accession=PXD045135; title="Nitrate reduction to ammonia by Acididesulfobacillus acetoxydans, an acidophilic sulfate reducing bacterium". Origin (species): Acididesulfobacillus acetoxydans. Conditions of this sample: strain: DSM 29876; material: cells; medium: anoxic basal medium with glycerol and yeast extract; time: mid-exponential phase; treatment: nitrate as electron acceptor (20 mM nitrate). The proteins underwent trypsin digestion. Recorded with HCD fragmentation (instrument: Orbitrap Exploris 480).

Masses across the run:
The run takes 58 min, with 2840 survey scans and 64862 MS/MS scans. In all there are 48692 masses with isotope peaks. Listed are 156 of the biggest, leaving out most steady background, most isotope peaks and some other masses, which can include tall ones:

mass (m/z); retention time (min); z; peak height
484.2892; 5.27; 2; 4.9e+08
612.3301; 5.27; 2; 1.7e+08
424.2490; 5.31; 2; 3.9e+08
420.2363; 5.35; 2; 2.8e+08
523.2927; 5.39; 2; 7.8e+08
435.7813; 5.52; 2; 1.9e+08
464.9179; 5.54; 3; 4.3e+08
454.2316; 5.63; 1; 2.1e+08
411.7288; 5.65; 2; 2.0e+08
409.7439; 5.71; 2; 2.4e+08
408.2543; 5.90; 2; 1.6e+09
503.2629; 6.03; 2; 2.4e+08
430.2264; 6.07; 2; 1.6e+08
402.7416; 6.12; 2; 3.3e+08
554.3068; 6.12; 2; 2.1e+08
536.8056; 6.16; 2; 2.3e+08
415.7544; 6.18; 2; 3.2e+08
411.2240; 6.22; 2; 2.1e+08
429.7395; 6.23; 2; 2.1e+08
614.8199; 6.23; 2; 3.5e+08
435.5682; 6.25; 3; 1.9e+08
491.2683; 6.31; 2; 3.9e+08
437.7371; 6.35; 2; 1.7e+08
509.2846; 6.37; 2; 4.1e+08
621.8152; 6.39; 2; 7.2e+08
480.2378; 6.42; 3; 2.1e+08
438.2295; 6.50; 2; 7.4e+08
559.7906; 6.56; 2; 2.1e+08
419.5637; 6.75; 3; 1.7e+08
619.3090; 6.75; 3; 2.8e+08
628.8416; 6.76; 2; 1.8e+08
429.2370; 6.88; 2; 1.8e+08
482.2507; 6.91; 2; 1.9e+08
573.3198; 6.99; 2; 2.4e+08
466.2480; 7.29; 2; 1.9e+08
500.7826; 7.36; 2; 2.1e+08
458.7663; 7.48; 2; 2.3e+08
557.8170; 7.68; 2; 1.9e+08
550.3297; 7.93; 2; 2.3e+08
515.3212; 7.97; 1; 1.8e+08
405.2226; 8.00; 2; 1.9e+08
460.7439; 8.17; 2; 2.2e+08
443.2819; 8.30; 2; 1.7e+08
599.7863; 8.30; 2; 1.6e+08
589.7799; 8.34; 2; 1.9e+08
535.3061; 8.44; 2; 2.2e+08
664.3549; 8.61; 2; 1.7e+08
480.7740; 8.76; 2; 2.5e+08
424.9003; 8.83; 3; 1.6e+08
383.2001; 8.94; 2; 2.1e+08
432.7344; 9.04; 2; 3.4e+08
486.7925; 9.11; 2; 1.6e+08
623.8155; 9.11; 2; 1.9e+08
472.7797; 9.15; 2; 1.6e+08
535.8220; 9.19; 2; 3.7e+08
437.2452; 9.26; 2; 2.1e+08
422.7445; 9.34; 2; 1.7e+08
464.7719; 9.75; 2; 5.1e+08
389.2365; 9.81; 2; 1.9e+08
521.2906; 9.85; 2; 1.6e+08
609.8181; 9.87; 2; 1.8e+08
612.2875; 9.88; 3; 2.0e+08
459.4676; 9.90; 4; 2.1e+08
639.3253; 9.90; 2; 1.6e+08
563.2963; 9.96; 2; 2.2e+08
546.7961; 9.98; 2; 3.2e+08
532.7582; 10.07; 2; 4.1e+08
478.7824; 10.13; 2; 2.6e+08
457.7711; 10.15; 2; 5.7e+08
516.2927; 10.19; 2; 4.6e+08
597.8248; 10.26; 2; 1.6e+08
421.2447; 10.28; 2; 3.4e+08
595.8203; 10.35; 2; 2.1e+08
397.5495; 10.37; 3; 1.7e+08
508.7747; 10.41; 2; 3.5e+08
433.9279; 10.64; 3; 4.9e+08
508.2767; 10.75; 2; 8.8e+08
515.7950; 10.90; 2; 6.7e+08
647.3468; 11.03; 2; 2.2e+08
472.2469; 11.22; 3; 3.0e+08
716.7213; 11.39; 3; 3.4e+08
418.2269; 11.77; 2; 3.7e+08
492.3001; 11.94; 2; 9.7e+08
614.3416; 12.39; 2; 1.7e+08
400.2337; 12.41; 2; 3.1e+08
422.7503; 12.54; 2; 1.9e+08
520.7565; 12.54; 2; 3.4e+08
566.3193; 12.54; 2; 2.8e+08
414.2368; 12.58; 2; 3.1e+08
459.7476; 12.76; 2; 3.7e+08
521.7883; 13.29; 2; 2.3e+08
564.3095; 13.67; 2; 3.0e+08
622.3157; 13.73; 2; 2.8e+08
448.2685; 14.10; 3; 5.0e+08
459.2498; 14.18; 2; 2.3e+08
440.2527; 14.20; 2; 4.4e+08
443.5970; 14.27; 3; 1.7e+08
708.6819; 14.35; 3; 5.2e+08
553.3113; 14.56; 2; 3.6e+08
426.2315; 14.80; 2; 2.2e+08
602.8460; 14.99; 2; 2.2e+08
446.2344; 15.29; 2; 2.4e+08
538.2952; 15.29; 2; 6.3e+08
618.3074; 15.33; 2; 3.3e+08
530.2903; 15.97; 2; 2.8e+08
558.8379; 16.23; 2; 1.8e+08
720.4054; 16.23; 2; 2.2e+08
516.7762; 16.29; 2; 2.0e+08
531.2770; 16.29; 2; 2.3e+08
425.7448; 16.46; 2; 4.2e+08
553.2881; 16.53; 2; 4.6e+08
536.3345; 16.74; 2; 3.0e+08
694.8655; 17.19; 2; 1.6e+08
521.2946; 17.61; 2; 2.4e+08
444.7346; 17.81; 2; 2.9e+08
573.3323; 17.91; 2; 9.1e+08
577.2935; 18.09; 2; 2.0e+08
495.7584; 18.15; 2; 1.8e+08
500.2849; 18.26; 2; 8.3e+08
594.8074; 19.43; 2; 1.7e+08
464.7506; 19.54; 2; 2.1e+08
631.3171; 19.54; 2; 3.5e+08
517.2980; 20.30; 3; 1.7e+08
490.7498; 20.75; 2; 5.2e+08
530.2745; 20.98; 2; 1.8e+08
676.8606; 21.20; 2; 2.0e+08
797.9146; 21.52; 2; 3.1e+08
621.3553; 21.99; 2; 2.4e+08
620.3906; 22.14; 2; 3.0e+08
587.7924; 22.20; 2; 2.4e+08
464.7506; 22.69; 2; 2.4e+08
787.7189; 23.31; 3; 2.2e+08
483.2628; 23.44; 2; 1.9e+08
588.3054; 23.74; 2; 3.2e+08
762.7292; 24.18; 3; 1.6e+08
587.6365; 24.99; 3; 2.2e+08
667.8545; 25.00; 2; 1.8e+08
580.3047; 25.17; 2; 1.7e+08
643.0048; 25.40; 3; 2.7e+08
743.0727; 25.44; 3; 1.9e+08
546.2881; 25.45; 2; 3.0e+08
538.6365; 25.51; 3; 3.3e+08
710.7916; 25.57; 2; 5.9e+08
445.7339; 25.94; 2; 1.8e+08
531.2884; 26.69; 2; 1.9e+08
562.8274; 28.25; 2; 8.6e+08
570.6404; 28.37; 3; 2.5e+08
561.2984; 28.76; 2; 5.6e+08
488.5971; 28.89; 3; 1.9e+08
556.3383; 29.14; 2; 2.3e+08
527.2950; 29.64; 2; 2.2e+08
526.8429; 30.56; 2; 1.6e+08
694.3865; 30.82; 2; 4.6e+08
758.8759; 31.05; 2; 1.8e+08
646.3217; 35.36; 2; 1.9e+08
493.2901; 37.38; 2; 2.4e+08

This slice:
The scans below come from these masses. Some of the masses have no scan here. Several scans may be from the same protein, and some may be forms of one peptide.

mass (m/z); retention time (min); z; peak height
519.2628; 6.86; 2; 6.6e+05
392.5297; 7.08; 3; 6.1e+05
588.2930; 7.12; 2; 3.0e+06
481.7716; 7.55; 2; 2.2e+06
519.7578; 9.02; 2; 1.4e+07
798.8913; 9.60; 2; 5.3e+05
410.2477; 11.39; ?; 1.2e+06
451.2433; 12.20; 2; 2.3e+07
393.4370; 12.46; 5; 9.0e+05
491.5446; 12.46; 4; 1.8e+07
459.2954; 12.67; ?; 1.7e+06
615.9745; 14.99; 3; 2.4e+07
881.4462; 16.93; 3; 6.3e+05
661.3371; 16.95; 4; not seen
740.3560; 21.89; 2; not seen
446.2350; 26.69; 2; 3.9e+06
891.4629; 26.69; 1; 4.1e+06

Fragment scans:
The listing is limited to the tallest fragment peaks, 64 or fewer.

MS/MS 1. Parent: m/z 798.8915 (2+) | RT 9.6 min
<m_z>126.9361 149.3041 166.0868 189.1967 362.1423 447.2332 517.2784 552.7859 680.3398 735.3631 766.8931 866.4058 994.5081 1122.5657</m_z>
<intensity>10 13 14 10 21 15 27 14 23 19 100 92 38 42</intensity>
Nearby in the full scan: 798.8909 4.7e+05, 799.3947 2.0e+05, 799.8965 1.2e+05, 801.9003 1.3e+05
Suggested sequence: VM(+15.99)DIQKGEYPSTGR, 90%
Protein: 4Fe-4S ferredoxin-type, iron-sulphur binding domain protein (DEACI_2563, A0A8S0WGH5)
Matched peaks: 362.14 (b3), 517.28 (y5), 552.79 (y10-H2O 2+), 680.34 (y6), 766.89 (parent-CH4SO 2+), 866.41 (y8), 994.51 (y9), 1122.57 (y10)

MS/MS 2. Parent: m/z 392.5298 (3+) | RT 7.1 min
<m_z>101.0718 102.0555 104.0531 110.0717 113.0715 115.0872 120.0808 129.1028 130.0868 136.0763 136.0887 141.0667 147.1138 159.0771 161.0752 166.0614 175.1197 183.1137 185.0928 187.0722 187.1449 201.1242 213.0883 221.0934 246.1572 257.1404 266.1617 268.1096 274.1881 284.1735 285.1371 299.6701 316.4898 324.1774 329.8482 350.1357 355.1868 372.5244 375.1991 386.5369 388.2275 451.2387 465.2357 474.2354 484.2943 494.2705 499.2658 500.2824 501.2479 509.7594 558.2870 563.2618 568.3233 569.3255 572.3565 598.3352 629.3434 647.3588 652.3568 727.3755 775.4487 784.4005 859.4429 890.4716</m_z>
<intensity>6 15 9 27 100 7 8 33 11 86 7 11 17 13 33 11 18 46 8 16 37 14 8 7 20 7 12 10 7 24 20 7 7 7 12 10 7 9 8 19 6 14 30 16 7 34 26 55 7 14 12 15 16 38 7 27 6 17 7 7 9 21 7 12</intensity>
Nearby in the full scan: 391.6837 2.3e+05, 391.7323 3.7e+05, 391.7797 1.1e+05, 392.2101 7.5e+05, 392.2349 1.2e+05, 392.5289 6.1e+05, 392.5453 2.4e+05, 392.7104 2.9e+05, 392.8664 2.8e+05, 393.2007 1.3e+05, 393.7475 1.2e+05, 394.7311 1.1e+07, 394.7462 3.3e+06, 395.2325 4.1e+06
Suggested sequence: EVYGEVSQHK, 99%
Protein: 4Fe-4S ferredoxin-type, iron-sulphur binding domain protein (DEACI_2563, A0A8S0WGH5)
Matched peaks: 101.07 (immonium Q), 102.06 (a1), 110.07 (immonium H), 129.10 (y1-H2O), 130.09 (y1-NH3), 136.08 (immonium Y), 147.11 (y1), 201.12 (a2), 266.16 (y2-H2O), 284.17 (y2), 299.67 (y5 2+), 350.14 (YGE internal), 355.19 (y6-H2O 2+), 474.24 (y8 2+), 499.27 (y4), 598.34 (y5), 727.38 (y6), 784.40 (y7)

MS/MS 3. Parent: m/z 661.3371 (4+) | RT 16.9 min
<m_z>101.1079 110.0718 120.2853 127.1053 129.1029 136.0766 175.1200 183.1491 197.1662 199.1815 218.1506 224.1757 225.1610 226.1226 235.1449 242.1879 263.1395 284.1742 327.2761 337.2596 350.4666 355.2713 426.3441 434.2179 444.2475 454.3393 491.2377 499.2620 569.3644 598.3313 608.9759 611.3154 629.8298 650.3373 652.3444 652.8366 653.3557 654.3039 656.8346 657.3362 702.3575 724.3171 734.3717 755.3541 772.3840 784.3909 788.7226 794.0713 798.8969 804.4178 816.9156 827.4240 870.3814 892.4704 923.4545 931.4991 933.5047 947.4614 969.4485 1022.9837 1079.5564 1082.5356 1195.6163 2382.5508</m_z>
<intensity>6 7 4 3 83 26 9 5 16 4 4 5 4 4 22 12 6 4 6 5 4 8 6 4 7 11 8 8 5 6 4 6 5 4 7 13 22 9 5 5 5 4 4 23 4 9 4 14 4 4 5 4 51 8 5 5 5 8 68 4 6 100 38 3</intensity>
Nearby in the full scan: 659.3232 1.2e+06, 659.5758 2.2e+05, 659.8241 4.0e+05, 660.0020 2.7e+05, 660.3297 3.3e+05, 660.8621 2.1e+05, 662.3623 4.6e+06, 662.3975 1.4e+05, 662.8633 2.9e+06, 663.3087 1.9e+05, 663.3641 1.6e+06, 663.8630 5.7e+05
Relative to scan 2, the neutral mass is about 1466.75 Da heavier. Shared peaks include that scan's y2, y4, y5 and y7.
Suggested sequence: YVYDKKDVAQEKEVYGEVSQHK, 99%
Protein: 4Fe-4S ferredoxin-type, iron-sulphur binding domain protein (DEACI_2563, A0A8S0WGH5)
Matched peaks: 101.11 (immonium K), 110.07 (immonium H), 129.10 (y1-H2O), 136.08 (immonium Y), 235.14 (a2), 263.14 (b2), 284.17 (y2), 499.26 (y4), 598.33 (y5), 652.34 (y11 2+), 656.83 (parent-H2O 4+), 734.37 (b12 2+), 772.38 (y13-NH3 2+), 784.39 (y7), 794.07 (y20 3+), 798.90 (b13 2+), 923.45 (y16 2+), 947.46 (y8), 1022.98 (b17 2+), 1082.54 (b9)

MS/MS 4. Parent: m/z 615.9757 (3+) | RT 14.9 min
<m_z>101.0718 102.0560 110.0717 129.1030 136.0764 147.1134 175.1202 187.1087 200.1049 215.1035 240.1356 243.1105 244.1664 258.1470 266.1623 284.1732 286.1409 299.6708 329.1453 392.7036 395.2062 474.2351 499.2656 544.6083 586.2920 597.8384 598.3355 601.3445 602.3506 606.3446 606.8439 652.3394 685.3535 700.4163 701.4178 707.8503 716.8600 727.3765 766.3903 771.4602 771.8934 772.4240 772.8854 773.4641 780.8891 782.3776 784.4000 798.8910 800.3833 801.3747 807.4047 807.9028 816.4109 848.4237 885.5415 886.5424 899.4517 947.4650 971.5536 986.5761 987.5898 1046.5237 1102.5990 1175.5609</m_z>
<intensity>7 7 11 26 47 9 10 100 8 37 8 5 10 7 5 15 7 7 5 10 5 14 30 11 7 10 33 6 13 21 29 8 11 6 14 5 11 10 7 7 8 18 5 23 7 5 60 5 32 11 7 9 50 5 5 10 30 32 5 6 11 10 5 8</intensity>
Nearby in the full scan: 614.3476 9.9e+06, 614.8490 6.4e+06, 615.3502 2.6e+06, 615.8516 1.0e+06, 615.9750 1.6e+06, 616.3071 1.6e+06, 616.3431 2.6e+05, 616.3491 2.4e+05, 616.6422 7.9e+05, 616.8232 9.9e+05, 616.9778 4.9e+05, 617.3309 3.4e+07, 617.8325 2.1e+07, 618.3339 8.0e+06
Against scan 2, the neutral mass is about 670.34 Da heavier. Recurring here: that scan's y1, y2, y4, y5, y5 2+, y6, y7 and y8 2+.
Suggested sequence: DVAQEKEVYGEVSQHK, 99%
Protein: 4Fe-4S ferredoxin-type, iron-sulphur binding domain protein (DEACI_2563, A0A8S0WGH5)
Matched peaks: 101.07 (immonium Q), 102.06 (immonium E), 110.07 (immonium H), 129.10 (y1-H2O), 136.08 (immonium Y), 147.11 (y1), 187.11 (a2), 200.10 (AQ internal), 215.10 (b2), 258.15 (a3), 266.16 (y2-H2O), 284.17 (y2), 286.14 (b3), 299.67 (y5 2+), 329.15 (AQE internal), 392.70 (y7 2+), 395.21 (y3-NH3), 474.24 (y8 2+), 499.27 (y4), 544.61 (y14 3+), 598.34 (y5), 652.34 (y11 2+), 707.85 (y12-H2O 2+), 716.86 (y12 2+), 727.38 (y6), 766.39 (y7-H2O), 780.89 (y13 2+), 782.38 (b7-H2O), 784.40 (y7), 800.38 (b7), 807.40 (y14-H2O 2+), 807.90 (y14-NH3 2+), 816.41 (y14 2+), 899.45 (b8), 947.47 (y8), 1046.52 (y9)

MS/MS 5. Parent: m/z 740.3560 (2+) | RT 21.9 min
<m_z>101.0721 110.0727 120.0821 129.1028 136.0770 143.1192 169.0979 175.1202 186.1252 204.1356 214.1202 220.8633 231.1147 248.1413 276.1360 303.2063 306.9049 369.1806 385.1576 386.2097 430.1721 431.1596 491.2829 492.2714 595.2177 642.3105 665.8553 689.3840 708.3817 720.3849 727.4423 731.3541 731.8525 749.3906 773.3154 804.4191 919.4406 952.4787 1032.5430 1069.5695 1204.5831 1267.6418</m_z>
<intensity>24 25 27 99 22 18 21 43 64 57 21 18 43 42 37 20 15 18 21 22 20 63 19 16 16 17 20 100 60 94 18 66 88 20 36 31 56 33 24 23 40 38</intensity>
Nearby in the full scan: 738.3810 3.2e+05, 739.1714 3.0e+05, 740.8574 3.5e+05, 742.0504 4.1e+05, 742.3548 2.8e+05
Suggested sequence: QFGDLDDPTSTVGK, 99%
Protein: 4Fe-4S ferredoxin-type, iron-sulphur binding domain protein (DEACI_2563, A0A8S0WGH5)
Matched peaks: 101.07 (a1), 120.08 (immonium F), 129.10 (y1-H2O), 186.13 (y2-H2O), 204.14 (y2), 248.14 (a2), 276.14 (b2), 303.21 (y3), 430.17 (b4-H2O), 431.16 (b4-NH3), 491.28 (y5), 689.38 (y7), 731.35 (parent-H2O 2+), 731.85 (parent-NH3 2+), 773.32 (b7-H2O), 804.42 (y8), 919.44 (y9), 1032.54 (y10), 1204.58 (y12)

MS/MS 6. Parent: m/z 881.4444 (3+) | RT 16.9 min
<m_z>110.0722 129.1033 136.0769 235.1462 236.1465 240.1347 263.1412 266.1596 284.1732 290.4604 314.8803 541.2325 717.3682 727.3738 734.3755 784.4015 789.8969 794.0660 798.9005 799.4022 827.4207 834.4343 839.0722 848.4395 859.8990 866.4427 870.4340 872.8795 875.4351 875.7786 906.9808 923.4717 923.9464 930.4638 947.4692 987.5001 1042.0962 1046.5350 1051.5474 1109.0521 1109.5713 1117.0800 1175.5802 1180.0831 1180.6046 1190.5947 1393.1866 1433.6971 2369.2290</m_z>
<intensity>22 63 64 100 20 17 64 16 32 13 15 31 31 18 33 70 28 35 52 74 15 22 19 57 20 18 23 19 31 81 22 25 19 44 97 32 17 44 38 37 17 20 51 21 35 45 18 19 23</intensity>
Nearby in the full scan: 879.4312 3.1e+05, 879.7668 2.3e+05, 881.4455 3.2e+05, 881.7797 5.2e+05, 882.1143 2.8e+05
The same neutral mass as scan 3, in a different charge state and at about the same time. The peaks in common include that scan's b2, b12 2+, b13 2+, y2, y7, y8, y16 2+ and y20 3+.
Suggested sequence: YVYDKKDVAQEKEVYGEVSQHK, 90%
Protein: 4Fe-4S ferredoxin-type, iron-sulphur binding domain protein (DEACI_2563, A0A8S0WGH5)
Matched peaks: 110.07 (immonium H), 129.10 (y1-H2O), 136.08 (immonium Y), 235.15 (a2), 263.14 (b2), 284.17 (y2), 541.23 (b4), 727.37 (y6), 734.38 (b12 2+), 784.40 (y7), 789.90 (b13-H2O 2+), 794.07 (y20 3+), 798.90 (b13 2+), 799.40 (b13 2+ isotope), 848.44 (b14 2+), 875.44 (parent-H2O 3+), 875.78 (parent-NH3 3+), 923.47 (y16 2+), 947.47 (y8), 987.50 (y17 2+), 1046.54 (y9), 1051.55 (y18 2+), 1109.05 (y19 2+), 1175.58 (y10), 1180.08 (b20 2+), 1190.59 (y20 2+)

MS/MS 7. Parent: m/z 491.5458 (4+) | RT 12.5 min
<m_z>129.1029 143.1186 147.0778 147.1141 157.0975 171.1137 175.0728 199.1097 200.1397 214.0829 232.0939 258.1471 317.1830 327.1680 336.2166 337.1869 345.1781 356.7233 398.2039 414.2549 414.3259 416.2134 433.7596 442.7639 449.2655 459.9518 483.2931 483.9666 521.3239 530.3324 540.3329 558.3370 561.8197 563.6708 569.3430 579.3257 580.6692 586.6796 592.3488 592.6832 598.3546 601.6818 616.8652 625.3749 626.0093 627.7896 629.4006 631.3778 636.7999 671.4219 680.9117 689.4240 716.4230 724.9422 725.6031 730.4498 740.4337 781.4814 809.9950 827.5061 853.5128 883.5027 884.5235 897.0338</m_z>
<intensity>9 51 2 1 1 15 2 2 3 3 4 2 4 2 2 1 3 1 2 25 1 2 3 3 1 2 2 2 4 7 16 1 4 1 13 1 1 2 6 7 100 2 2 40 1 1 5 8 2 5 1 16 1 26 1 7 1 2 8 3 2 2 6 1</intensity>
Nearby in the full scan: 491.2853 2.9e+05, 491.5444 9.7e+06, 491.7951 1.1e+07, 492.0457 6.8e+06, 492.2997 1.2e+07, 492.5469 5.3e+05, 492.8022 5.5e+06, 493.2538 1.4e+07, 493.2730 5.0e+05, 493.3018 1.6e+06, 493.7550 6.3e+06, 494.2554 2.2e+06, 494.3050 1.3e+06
Suggested sequence: AVSSGLAKPLRPDLGTKPR, 99%
Protein: 4Fe-4S ferredoxin-type, iron-sulphur binding domain protein (DEACI_2563, A0A8S0WGH5)
Matched peaks: 143.12 (a2), 147.08 (SS-CO internal), 171.11 (b2), 175.07 (SS internal), 200.14 (AK internal), 214.08 (SSG-H2O internal), 232.09 (SSG internal), 258.15 (b3), 317.18 (a4), 327.17 (b4-H2O), 336.22 (y6 2+), 345.18 (b4), 459.95 (y12 3+), 521.32 (y14 3+), 540.33 (y15 3+), 558.34 (y5), 569.34 (y16 3+), 579.33 (PLRPD internal), 598.35 (y17 3+), 616.87 (y11-NH3 2+), 625.37 (y11 2+), 631.38 (y18 3+), 671.42 (y6), 680.91 (y12-NH3 2+), 689.42 (y12 2+), 716.42 (y13-NH3 2+), 724.94 (y13 2+), 781.48 (y14 2+), 810.00 (y15 2+), 853.51 (y16 2+), 883.50 (y8), 897.03 (y17 2+)
Probable second peptide in the scan: VGPTVAAAVAK/2 at m/z 492.30, with 147.11 (y1), 157.10 (b2), 530.33 (y6), 629.40 (y7), 730.45 (y8), 827.51 (y9), 884.52 (y10)

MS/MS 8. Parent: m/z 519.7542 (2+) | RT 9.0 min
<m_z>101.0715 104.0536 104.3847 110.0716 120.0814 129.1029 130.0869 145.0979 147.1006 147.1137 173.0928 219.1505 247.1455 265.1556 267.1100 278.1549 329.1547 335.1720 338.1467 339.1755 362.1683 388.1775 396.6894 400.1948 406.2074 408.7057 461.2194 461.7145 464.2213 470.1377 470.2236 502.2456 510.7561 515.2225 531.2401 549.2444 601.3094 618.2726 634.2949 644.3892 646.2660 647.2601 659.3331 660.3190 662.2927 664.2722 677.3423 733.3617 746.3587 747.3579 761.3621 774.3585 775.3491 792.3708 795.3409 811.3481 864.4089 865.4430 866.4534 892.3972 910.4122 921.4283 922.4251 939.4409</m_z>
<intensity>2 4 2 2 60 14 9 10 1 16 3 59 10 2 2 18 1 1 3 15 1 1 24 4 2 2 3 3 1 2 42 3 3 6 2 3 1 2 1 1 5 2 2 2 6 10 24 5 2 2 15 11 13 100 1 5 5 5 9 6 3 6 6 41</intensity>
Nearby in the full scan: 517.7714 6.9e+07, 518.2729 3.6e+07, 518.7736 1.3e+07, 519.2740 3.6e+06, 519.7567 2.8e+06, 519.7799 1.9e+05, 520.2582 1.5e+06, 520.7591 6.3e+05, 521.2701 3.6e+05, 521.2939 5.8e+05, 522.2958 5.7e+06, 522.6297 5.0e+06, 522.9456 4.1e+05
Suggested sequence: VFN(+0.98)GRGEMK, 90%
Protein: Dimethyl sulfoxide reductase DmsA (DEACI_1722, A0A8S0WHC7)
Matched peaks: 104.05 (immonium M), 120.08 (immonium F), 129.10 (y1-H2O), 130.09 (y1-NH3), 147.11 (y1), 219.15 (a2), 247.15 (b2), 278.15 (y2), 339.18 (y6 2+), 388.18 (y7-NH3 2+), 396.69 (y7 2+), 400.19 (GRGE internal), 461.22 (y8-H2O 2+), 461.71 (y8-NH3 2+), 464.22 (y4), 470.22 (y8 2+), 510.76 (parent-H2O 2+), 659.33 (y6-H2O), 660.32 (y6-NH3), 677.34 (y6), 733.36 (a7), 761.36 (b7), 774.36 (y7-H2O), 775.35 (y7-NH3), 792.37 (y7), 864.41 (a8), 892.40 (b8), 921.43 (y8-H2O), 922.43 (y8-H2O isotope), 939.44 (y8)

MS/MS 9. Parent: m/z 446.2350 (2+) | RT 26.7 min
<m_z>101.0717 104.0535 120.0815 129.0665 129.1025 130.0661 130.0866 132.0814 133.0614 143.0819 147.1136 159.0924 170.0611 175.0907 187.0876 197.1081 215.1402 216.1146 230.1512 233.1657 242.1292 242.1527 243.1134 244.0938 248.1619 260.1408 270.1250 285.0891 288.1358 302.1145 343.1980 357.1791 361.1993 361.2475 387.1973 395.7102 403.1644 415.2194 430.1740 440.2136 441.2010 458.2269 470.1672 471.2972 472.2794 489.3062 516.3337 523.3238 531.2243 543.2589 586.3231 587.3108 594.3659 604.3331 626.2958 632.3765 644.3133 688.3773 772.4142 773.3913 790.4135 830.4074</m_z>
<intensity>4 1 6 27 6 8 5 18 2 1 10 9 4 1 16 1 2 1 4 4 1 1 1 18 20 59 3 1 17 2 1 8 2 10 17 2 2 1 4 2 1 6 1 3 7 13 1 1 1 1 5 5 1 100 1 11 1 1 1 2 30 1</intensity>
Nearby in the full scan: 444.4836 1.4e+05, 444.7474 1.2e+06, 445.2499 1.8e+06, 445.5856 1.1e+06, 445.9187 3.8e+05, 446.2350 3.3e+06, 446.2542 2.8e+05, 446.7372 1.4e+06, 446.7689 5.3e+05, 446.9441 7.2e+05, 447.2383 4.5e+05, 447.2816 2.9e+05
Suggested sequence: TWDQLTK, 99%
Protein: Dimethyl sulfoxide reductase DmsA (DEACI_1722, A0A8S0WHC7)
Matched peaks: 101.07 (immonium Q), 129.10 (y1-H2O), 130.09 (y1-NH3), 147.11 (y1), 159.09 (immonium W), 215.14 (LT internal), 230.15 (y2-H2O), 242.15 (QL internal), 244.09 (DQ internal), 248.16 (y2), 260.14 (a2), 270.13 (b2-H2O), 288.14 (b2), 302.11 (WD internal), 343.20 (QLT internal), 357.18 (DQL internal), 361.25 (y3), 387.20 (y6-NH3 2+), 395.71 (y6 2+), 403.16 (b3), 430.17 (WDQ internal), 458.23 (DQLT internal), 471.30 (y4-H2O), 472.28 (y4-NH3), 489.31 (y4), 531.22 (b4), 543.26 (WDQL internal), 586.32 (y5-H2O), 587.31 (y5-NH3), 604.33 (y5), 626.30 (b5-H2O), 644.31 (b5), 773.39 (y6-NH3), 790.41 (y6)

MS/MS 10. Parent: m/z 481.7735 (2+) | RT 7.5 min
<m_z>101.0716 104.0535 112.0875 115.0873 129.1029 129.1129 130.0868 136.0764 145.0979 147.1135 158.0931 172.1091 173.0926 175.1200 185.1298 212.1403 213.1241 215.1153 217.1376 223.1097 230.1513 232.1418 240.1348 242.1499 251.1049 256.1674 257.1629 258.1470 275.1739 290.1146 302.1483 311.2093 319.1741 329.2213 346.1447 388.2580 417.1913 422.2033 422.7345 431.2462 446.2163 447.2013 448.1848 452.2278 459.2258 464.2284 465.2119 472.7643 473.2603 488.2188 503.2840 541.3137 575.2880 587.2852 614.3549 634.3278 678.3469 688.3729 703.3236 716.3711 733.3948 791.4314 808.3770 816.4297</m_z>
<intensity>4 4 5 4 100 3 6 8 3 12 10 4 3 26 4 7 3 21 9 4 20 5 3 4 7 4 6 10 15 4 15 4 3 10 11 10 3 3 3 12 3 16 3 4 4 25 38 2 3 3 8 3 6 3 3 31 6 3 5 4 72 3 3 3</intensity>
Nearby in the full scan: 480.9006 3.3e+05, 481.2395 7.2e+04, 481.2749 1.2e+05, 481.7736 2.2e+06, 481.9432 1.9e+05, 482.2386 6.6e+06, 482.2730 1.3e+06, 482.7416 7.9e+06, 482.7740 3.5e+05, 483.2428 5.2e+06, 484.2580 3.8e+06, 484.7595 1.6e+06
Suggested sequence: TKVMDIQK, 99%
Protein: 4Fe-4S ferredoxin-type, iron-sulphur binding domain protein (DEACI_2563, A0A8S0WGH5)
Matched peaks: 101.07 (immonium Q), 104.05 (immonium M), 129.10 (y1-H2O), 130.09 (y1-NH3), 147.11 (y1), 212.14 (b2-H2O), 213.12 (b2-NH3), 230.15 (b2), 257.16 (y2-H2O), 258.15 (y2-NH3), 275.17 (y2), 311.21 (b3-H2O), 329.22 (b3), 346.14 (VMD internal), 388.26 (y3), 422.73 (y7-NH3 2+), 431.25 (y7 2+), 459.23 (VMDI internal), 472.76 (parent-H2O 2+), 473.26 (parent-NH3 2+), 488.22 (MDIQ internal), 503.28 (y4), 575.29 (b5), 634.33 (y5), 688.37 (b6), 716.37 (y6-NH3), 733.39 (y6), 816.43 (b7)

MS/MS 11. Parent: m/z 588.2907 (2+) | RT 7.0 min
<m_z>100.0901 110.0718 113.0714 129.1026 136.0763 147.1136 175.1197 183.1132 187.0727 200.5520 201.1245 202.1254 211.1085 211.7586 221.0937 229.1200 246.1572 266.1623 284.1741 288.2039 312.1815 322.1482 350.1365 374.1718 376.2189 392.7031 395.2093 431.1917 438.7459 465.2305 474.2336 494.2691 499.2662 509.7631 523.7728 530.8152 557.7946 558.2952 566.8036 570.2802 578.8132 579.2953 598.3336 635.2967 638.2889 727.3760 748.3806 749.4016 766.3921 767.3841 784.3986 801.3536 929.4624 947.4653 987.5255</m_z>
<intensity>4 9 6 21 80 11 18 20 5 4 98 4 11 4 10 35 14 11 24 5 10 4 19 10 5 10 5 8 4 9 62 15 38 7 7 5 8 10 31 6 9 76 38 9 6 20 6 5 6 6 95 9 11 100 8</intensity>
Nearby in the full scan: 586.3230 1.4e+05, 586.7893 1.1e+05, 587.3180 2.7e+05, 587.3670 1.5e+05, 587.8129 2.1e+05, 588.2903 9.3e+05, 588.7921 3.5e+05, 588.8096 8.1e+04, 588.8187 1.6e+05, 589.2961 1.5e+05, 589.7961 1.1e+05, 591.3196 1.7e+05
The same neutral mass as scan 2, at another charge and at about the same time. Recurring here: scan 2's y1, y2, y4, y5, y6, y7 and y8 2+.
Suggested sequence: EVYGEVSQHK, 99%
Protein: 4Fe-4S ferredoxin-type, iron-sulphur binding domain protein (DEACI_2563, A0A8S0WGH5)
Matched peaks: 110.07 (immonium H), 129.10 (y1-H2O), 136.08 (immonium Y), 147.11 (y1), 187.07 (GE internal), 201.12 (a2), 202.13 (a2 isotope), 211.11 (b2-H2O), 221.09 (YG internal), 229.12 (b2), 266.16 (y2-H2O), 284.17 (y2), 350.14 (YGE internal), 374.17 (b3-H2O), 392.70 (y7 2+), 395.21 (y3-NH3), 431.19 (b4-H2O), 465.23 (y8-H2O 2+), 474.23 (y8 2+), 499.27 (y4), 523.77 (y9 2+), 598.33 (y5), 727.38 (y6), 766.39 (y7-H2O), 784.40 (y7), 929.46 (y8-H2O), 947.47 (y8)

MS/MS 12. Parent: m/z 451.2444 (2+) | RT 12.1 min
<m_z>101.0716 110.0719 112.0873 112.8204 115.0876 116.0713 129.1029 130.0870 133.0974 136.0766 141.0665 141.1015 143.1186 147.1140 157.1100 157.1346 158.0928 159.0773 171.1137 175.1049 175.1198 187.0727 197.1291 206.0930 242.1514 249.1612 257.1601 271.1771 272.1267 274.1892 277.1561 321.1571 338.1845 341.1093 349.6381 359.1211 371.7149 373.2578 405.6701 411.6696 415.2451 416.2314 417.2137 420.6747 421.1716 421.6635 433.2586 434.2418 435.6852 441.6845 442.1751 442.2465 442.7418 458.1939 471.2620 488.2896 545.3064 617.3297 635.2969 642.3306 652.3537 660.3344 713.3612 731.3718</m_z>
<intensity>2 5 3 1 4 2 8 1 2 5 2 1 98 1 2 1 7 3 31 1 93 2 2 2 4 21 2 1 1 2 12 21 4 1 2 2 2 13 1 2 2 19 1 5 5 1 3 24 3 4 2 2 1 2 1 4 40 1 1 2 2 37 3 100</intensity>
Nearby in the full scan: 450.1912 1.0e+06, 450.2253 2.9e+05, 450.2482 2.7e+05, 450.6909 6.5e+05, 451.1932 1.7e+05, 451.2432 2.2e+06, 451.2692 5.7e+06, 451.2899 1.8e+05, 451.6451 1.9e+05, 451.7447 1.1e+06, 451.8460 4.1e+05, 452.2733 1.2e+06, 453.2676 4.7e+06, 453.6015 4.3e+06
Suggested sequence: GIADGDVVR, 99%
Protein: Dimethyl sulfoxide reductase DmsA (DEACI_1722, A0A8S0WHC7)
Matched peaks: 112.09 (immonium R-NH3), 143.12 (a2), 157.11 (y1-H2O), 158.09 (y1-NH3), 159.08 (AD-CO internal), 171.11 (b2), 175.12 (y1), 187.07 (AD internal), 242.15 (b3), 257.16 (y2-NH3), 272.13 (GDV internal), 274.19 (y2), 359.12 (ADGD internal), 373.26 (y3), 471.26 (y4-NH3), 488.29 (y4), 545.31 (y5), 660.33 (y6), 713.36 (y7-H2O), 731.37 (y7)

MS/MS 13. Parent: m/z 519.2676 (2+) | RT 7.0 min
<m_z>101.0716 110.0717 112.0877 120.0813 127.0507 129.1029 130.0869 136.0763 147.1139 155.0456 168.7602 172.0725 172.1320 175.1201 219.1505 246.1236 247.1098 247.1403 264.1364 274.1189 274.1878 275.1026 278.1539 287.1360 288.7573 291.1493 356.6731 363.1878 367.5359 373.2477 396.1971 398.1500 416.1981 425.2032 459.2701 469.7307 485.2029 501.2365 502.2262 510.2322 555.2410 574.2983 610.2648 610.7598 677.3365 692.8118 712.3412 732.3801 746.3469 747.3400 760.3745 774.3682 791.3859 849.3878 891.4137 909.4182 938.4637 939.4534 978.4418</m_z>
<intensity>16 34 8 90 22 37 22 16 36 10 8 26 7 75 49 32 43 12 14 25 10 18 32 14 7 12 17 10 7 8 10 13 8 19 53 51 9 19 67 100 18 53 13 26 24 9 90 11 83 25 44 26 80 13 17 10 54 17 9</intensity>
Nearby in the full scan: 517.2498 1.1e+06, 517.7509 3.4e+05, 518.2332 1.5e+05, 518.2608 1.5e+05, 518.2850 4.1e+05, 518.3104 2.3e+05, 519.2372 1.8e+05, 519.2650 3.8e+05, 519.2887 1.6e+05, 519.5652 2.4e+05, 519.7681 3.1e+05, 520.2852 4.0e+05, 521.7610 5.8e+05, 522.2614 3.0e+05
Relative to scan 8, the neutral mass is about 0.97 Da lighter. Shared peaks include that scan's b2, y1, y2 and y6. Moved by the same mass, divided by the ion's charge: that scan's b7 to 760.37, b8 to 891.41, y7 to 791.39, y7 2+ to 396.20, y8 to 938.46.
Suggested sequence: VFNGRGEMK, 99%
Protein: Dimethyl sulfoxide reductase DmsA (DEACI_1722, A0A8S0WHC7)
Matched peaks: 112.09 (immonium R-NH3), 120.08 (immonium F), 129.10 (y1-H2O), 130.09 (y1-NH3), 147.11 (y1), 219.15 (a2), 247.14 (b2), 278.15 (y2), 396.20 (y7 2+), 469.73 (y8 2+), 677.34 (y6), 732.38 (a7), 760.37 (b7), 774.37 (y7-NH3), 791.39 (y7), 891.41 (b8), 938.46 (y8)

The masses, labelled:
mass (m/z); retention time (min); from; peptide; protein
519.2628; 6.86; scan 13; VFNGRGEMK; Dimethyl sulfoxide reductase DmsA (A0A8S0WHC7)
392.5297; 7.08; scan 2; EVYGEVSQHK; 4Fe-4S ferredoxin-type, iron-sulphur binding domain protein (A0A8S0WGH5)
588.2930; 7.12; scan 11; EVYGEVSQHK; 4Fe-4S ferredoxin-type, iron-sulphur binding domain protein (A0A8S0WGH5)
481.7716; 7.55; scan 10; TKVMDIQK; 4Fe-4S ferredoxin-type, iron-sulphur binding domain protein (A0A8S0WGH5)
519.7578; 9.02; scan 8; VFN(+0.98)GRGEMK; Dimethyl sulfoxide reductase DmsA (A0A8S0WHC7)
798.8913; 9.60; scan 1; VM(+15.99)DIQKGEYPSTGR; 4Fe-4S ferredoxin-type, iron-sulphur binding domain protein (A0A8S0WGH5)
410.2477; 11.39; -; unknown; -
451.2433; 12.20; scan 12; GIADGDVVR; Dimethyl sulfoxide reductase DmsA (A0A8S0WHC7)
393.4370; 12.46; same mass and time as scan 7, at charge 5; AVSSGLAKPLRPDLGTKPR; 4Fe-4S ferredoxin-type, iron-sulphur binding domain protein (A0A8S0WGH5)
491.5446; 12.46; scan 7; AVSSGLAKPLRPDLGTKPR; 4Fe-4S ferredoxin-type, iron-sulphur binding domain protein (A0A8S0WGH5)
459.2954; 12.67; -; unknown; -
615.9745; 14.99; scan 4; DVAQEKEVYGEVSQHK; 4Fe-4S ferredoxin-type, iron-sulphur binding domain protein (A0A8S0WGH5)
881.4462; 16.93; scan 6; YVYDKKDVAQEKEVYGEVSQHK; 4Fe-4S ferredoxin-type, iron-sulphur binding domain protein (A0A8S0WGH5)
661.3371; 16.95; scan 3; YVYDKKDVAQEKEVYGEVSQHK; 4Fe-4S ferredoxin-type, iron-sulphur binding domain protein (A0A8S0WGH5)
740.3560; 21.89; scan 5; QFGDLDDPTSTVGK; 4Fe-4S ferredoxin-type, iron-sulphur binding domain protein (A0A8S0WGH5)
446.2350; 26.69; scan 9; TWDQLTK; Dimethyl sulfoxide reductase DmsA (A0A8S0WHC7)
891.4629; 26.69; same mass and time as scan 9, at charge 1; TWDQLTK; Dimethyl sulfoxide reductase DmsA (A0A8S0WHC7)

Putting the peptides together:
- Scans 1, 2, 3, 4, 5, 6, 7, 10 and 11: 7 peptides of 4Fe-4S ferredoxin-type, iron-sulphur binding domain protein (DEACI_2563, A0A8S0WGH5). These scans cover residues 38-53, 108-129 and 161-193 of its 198 residues.
- Scans 8, 9, 12 and 13: 3 peptides of Dimethyl sulfoxide reductase DmsA (DEACI_1722, A0A8S0WHC7). These scans cover residues 628-634 and 739-756 of its 826 residues.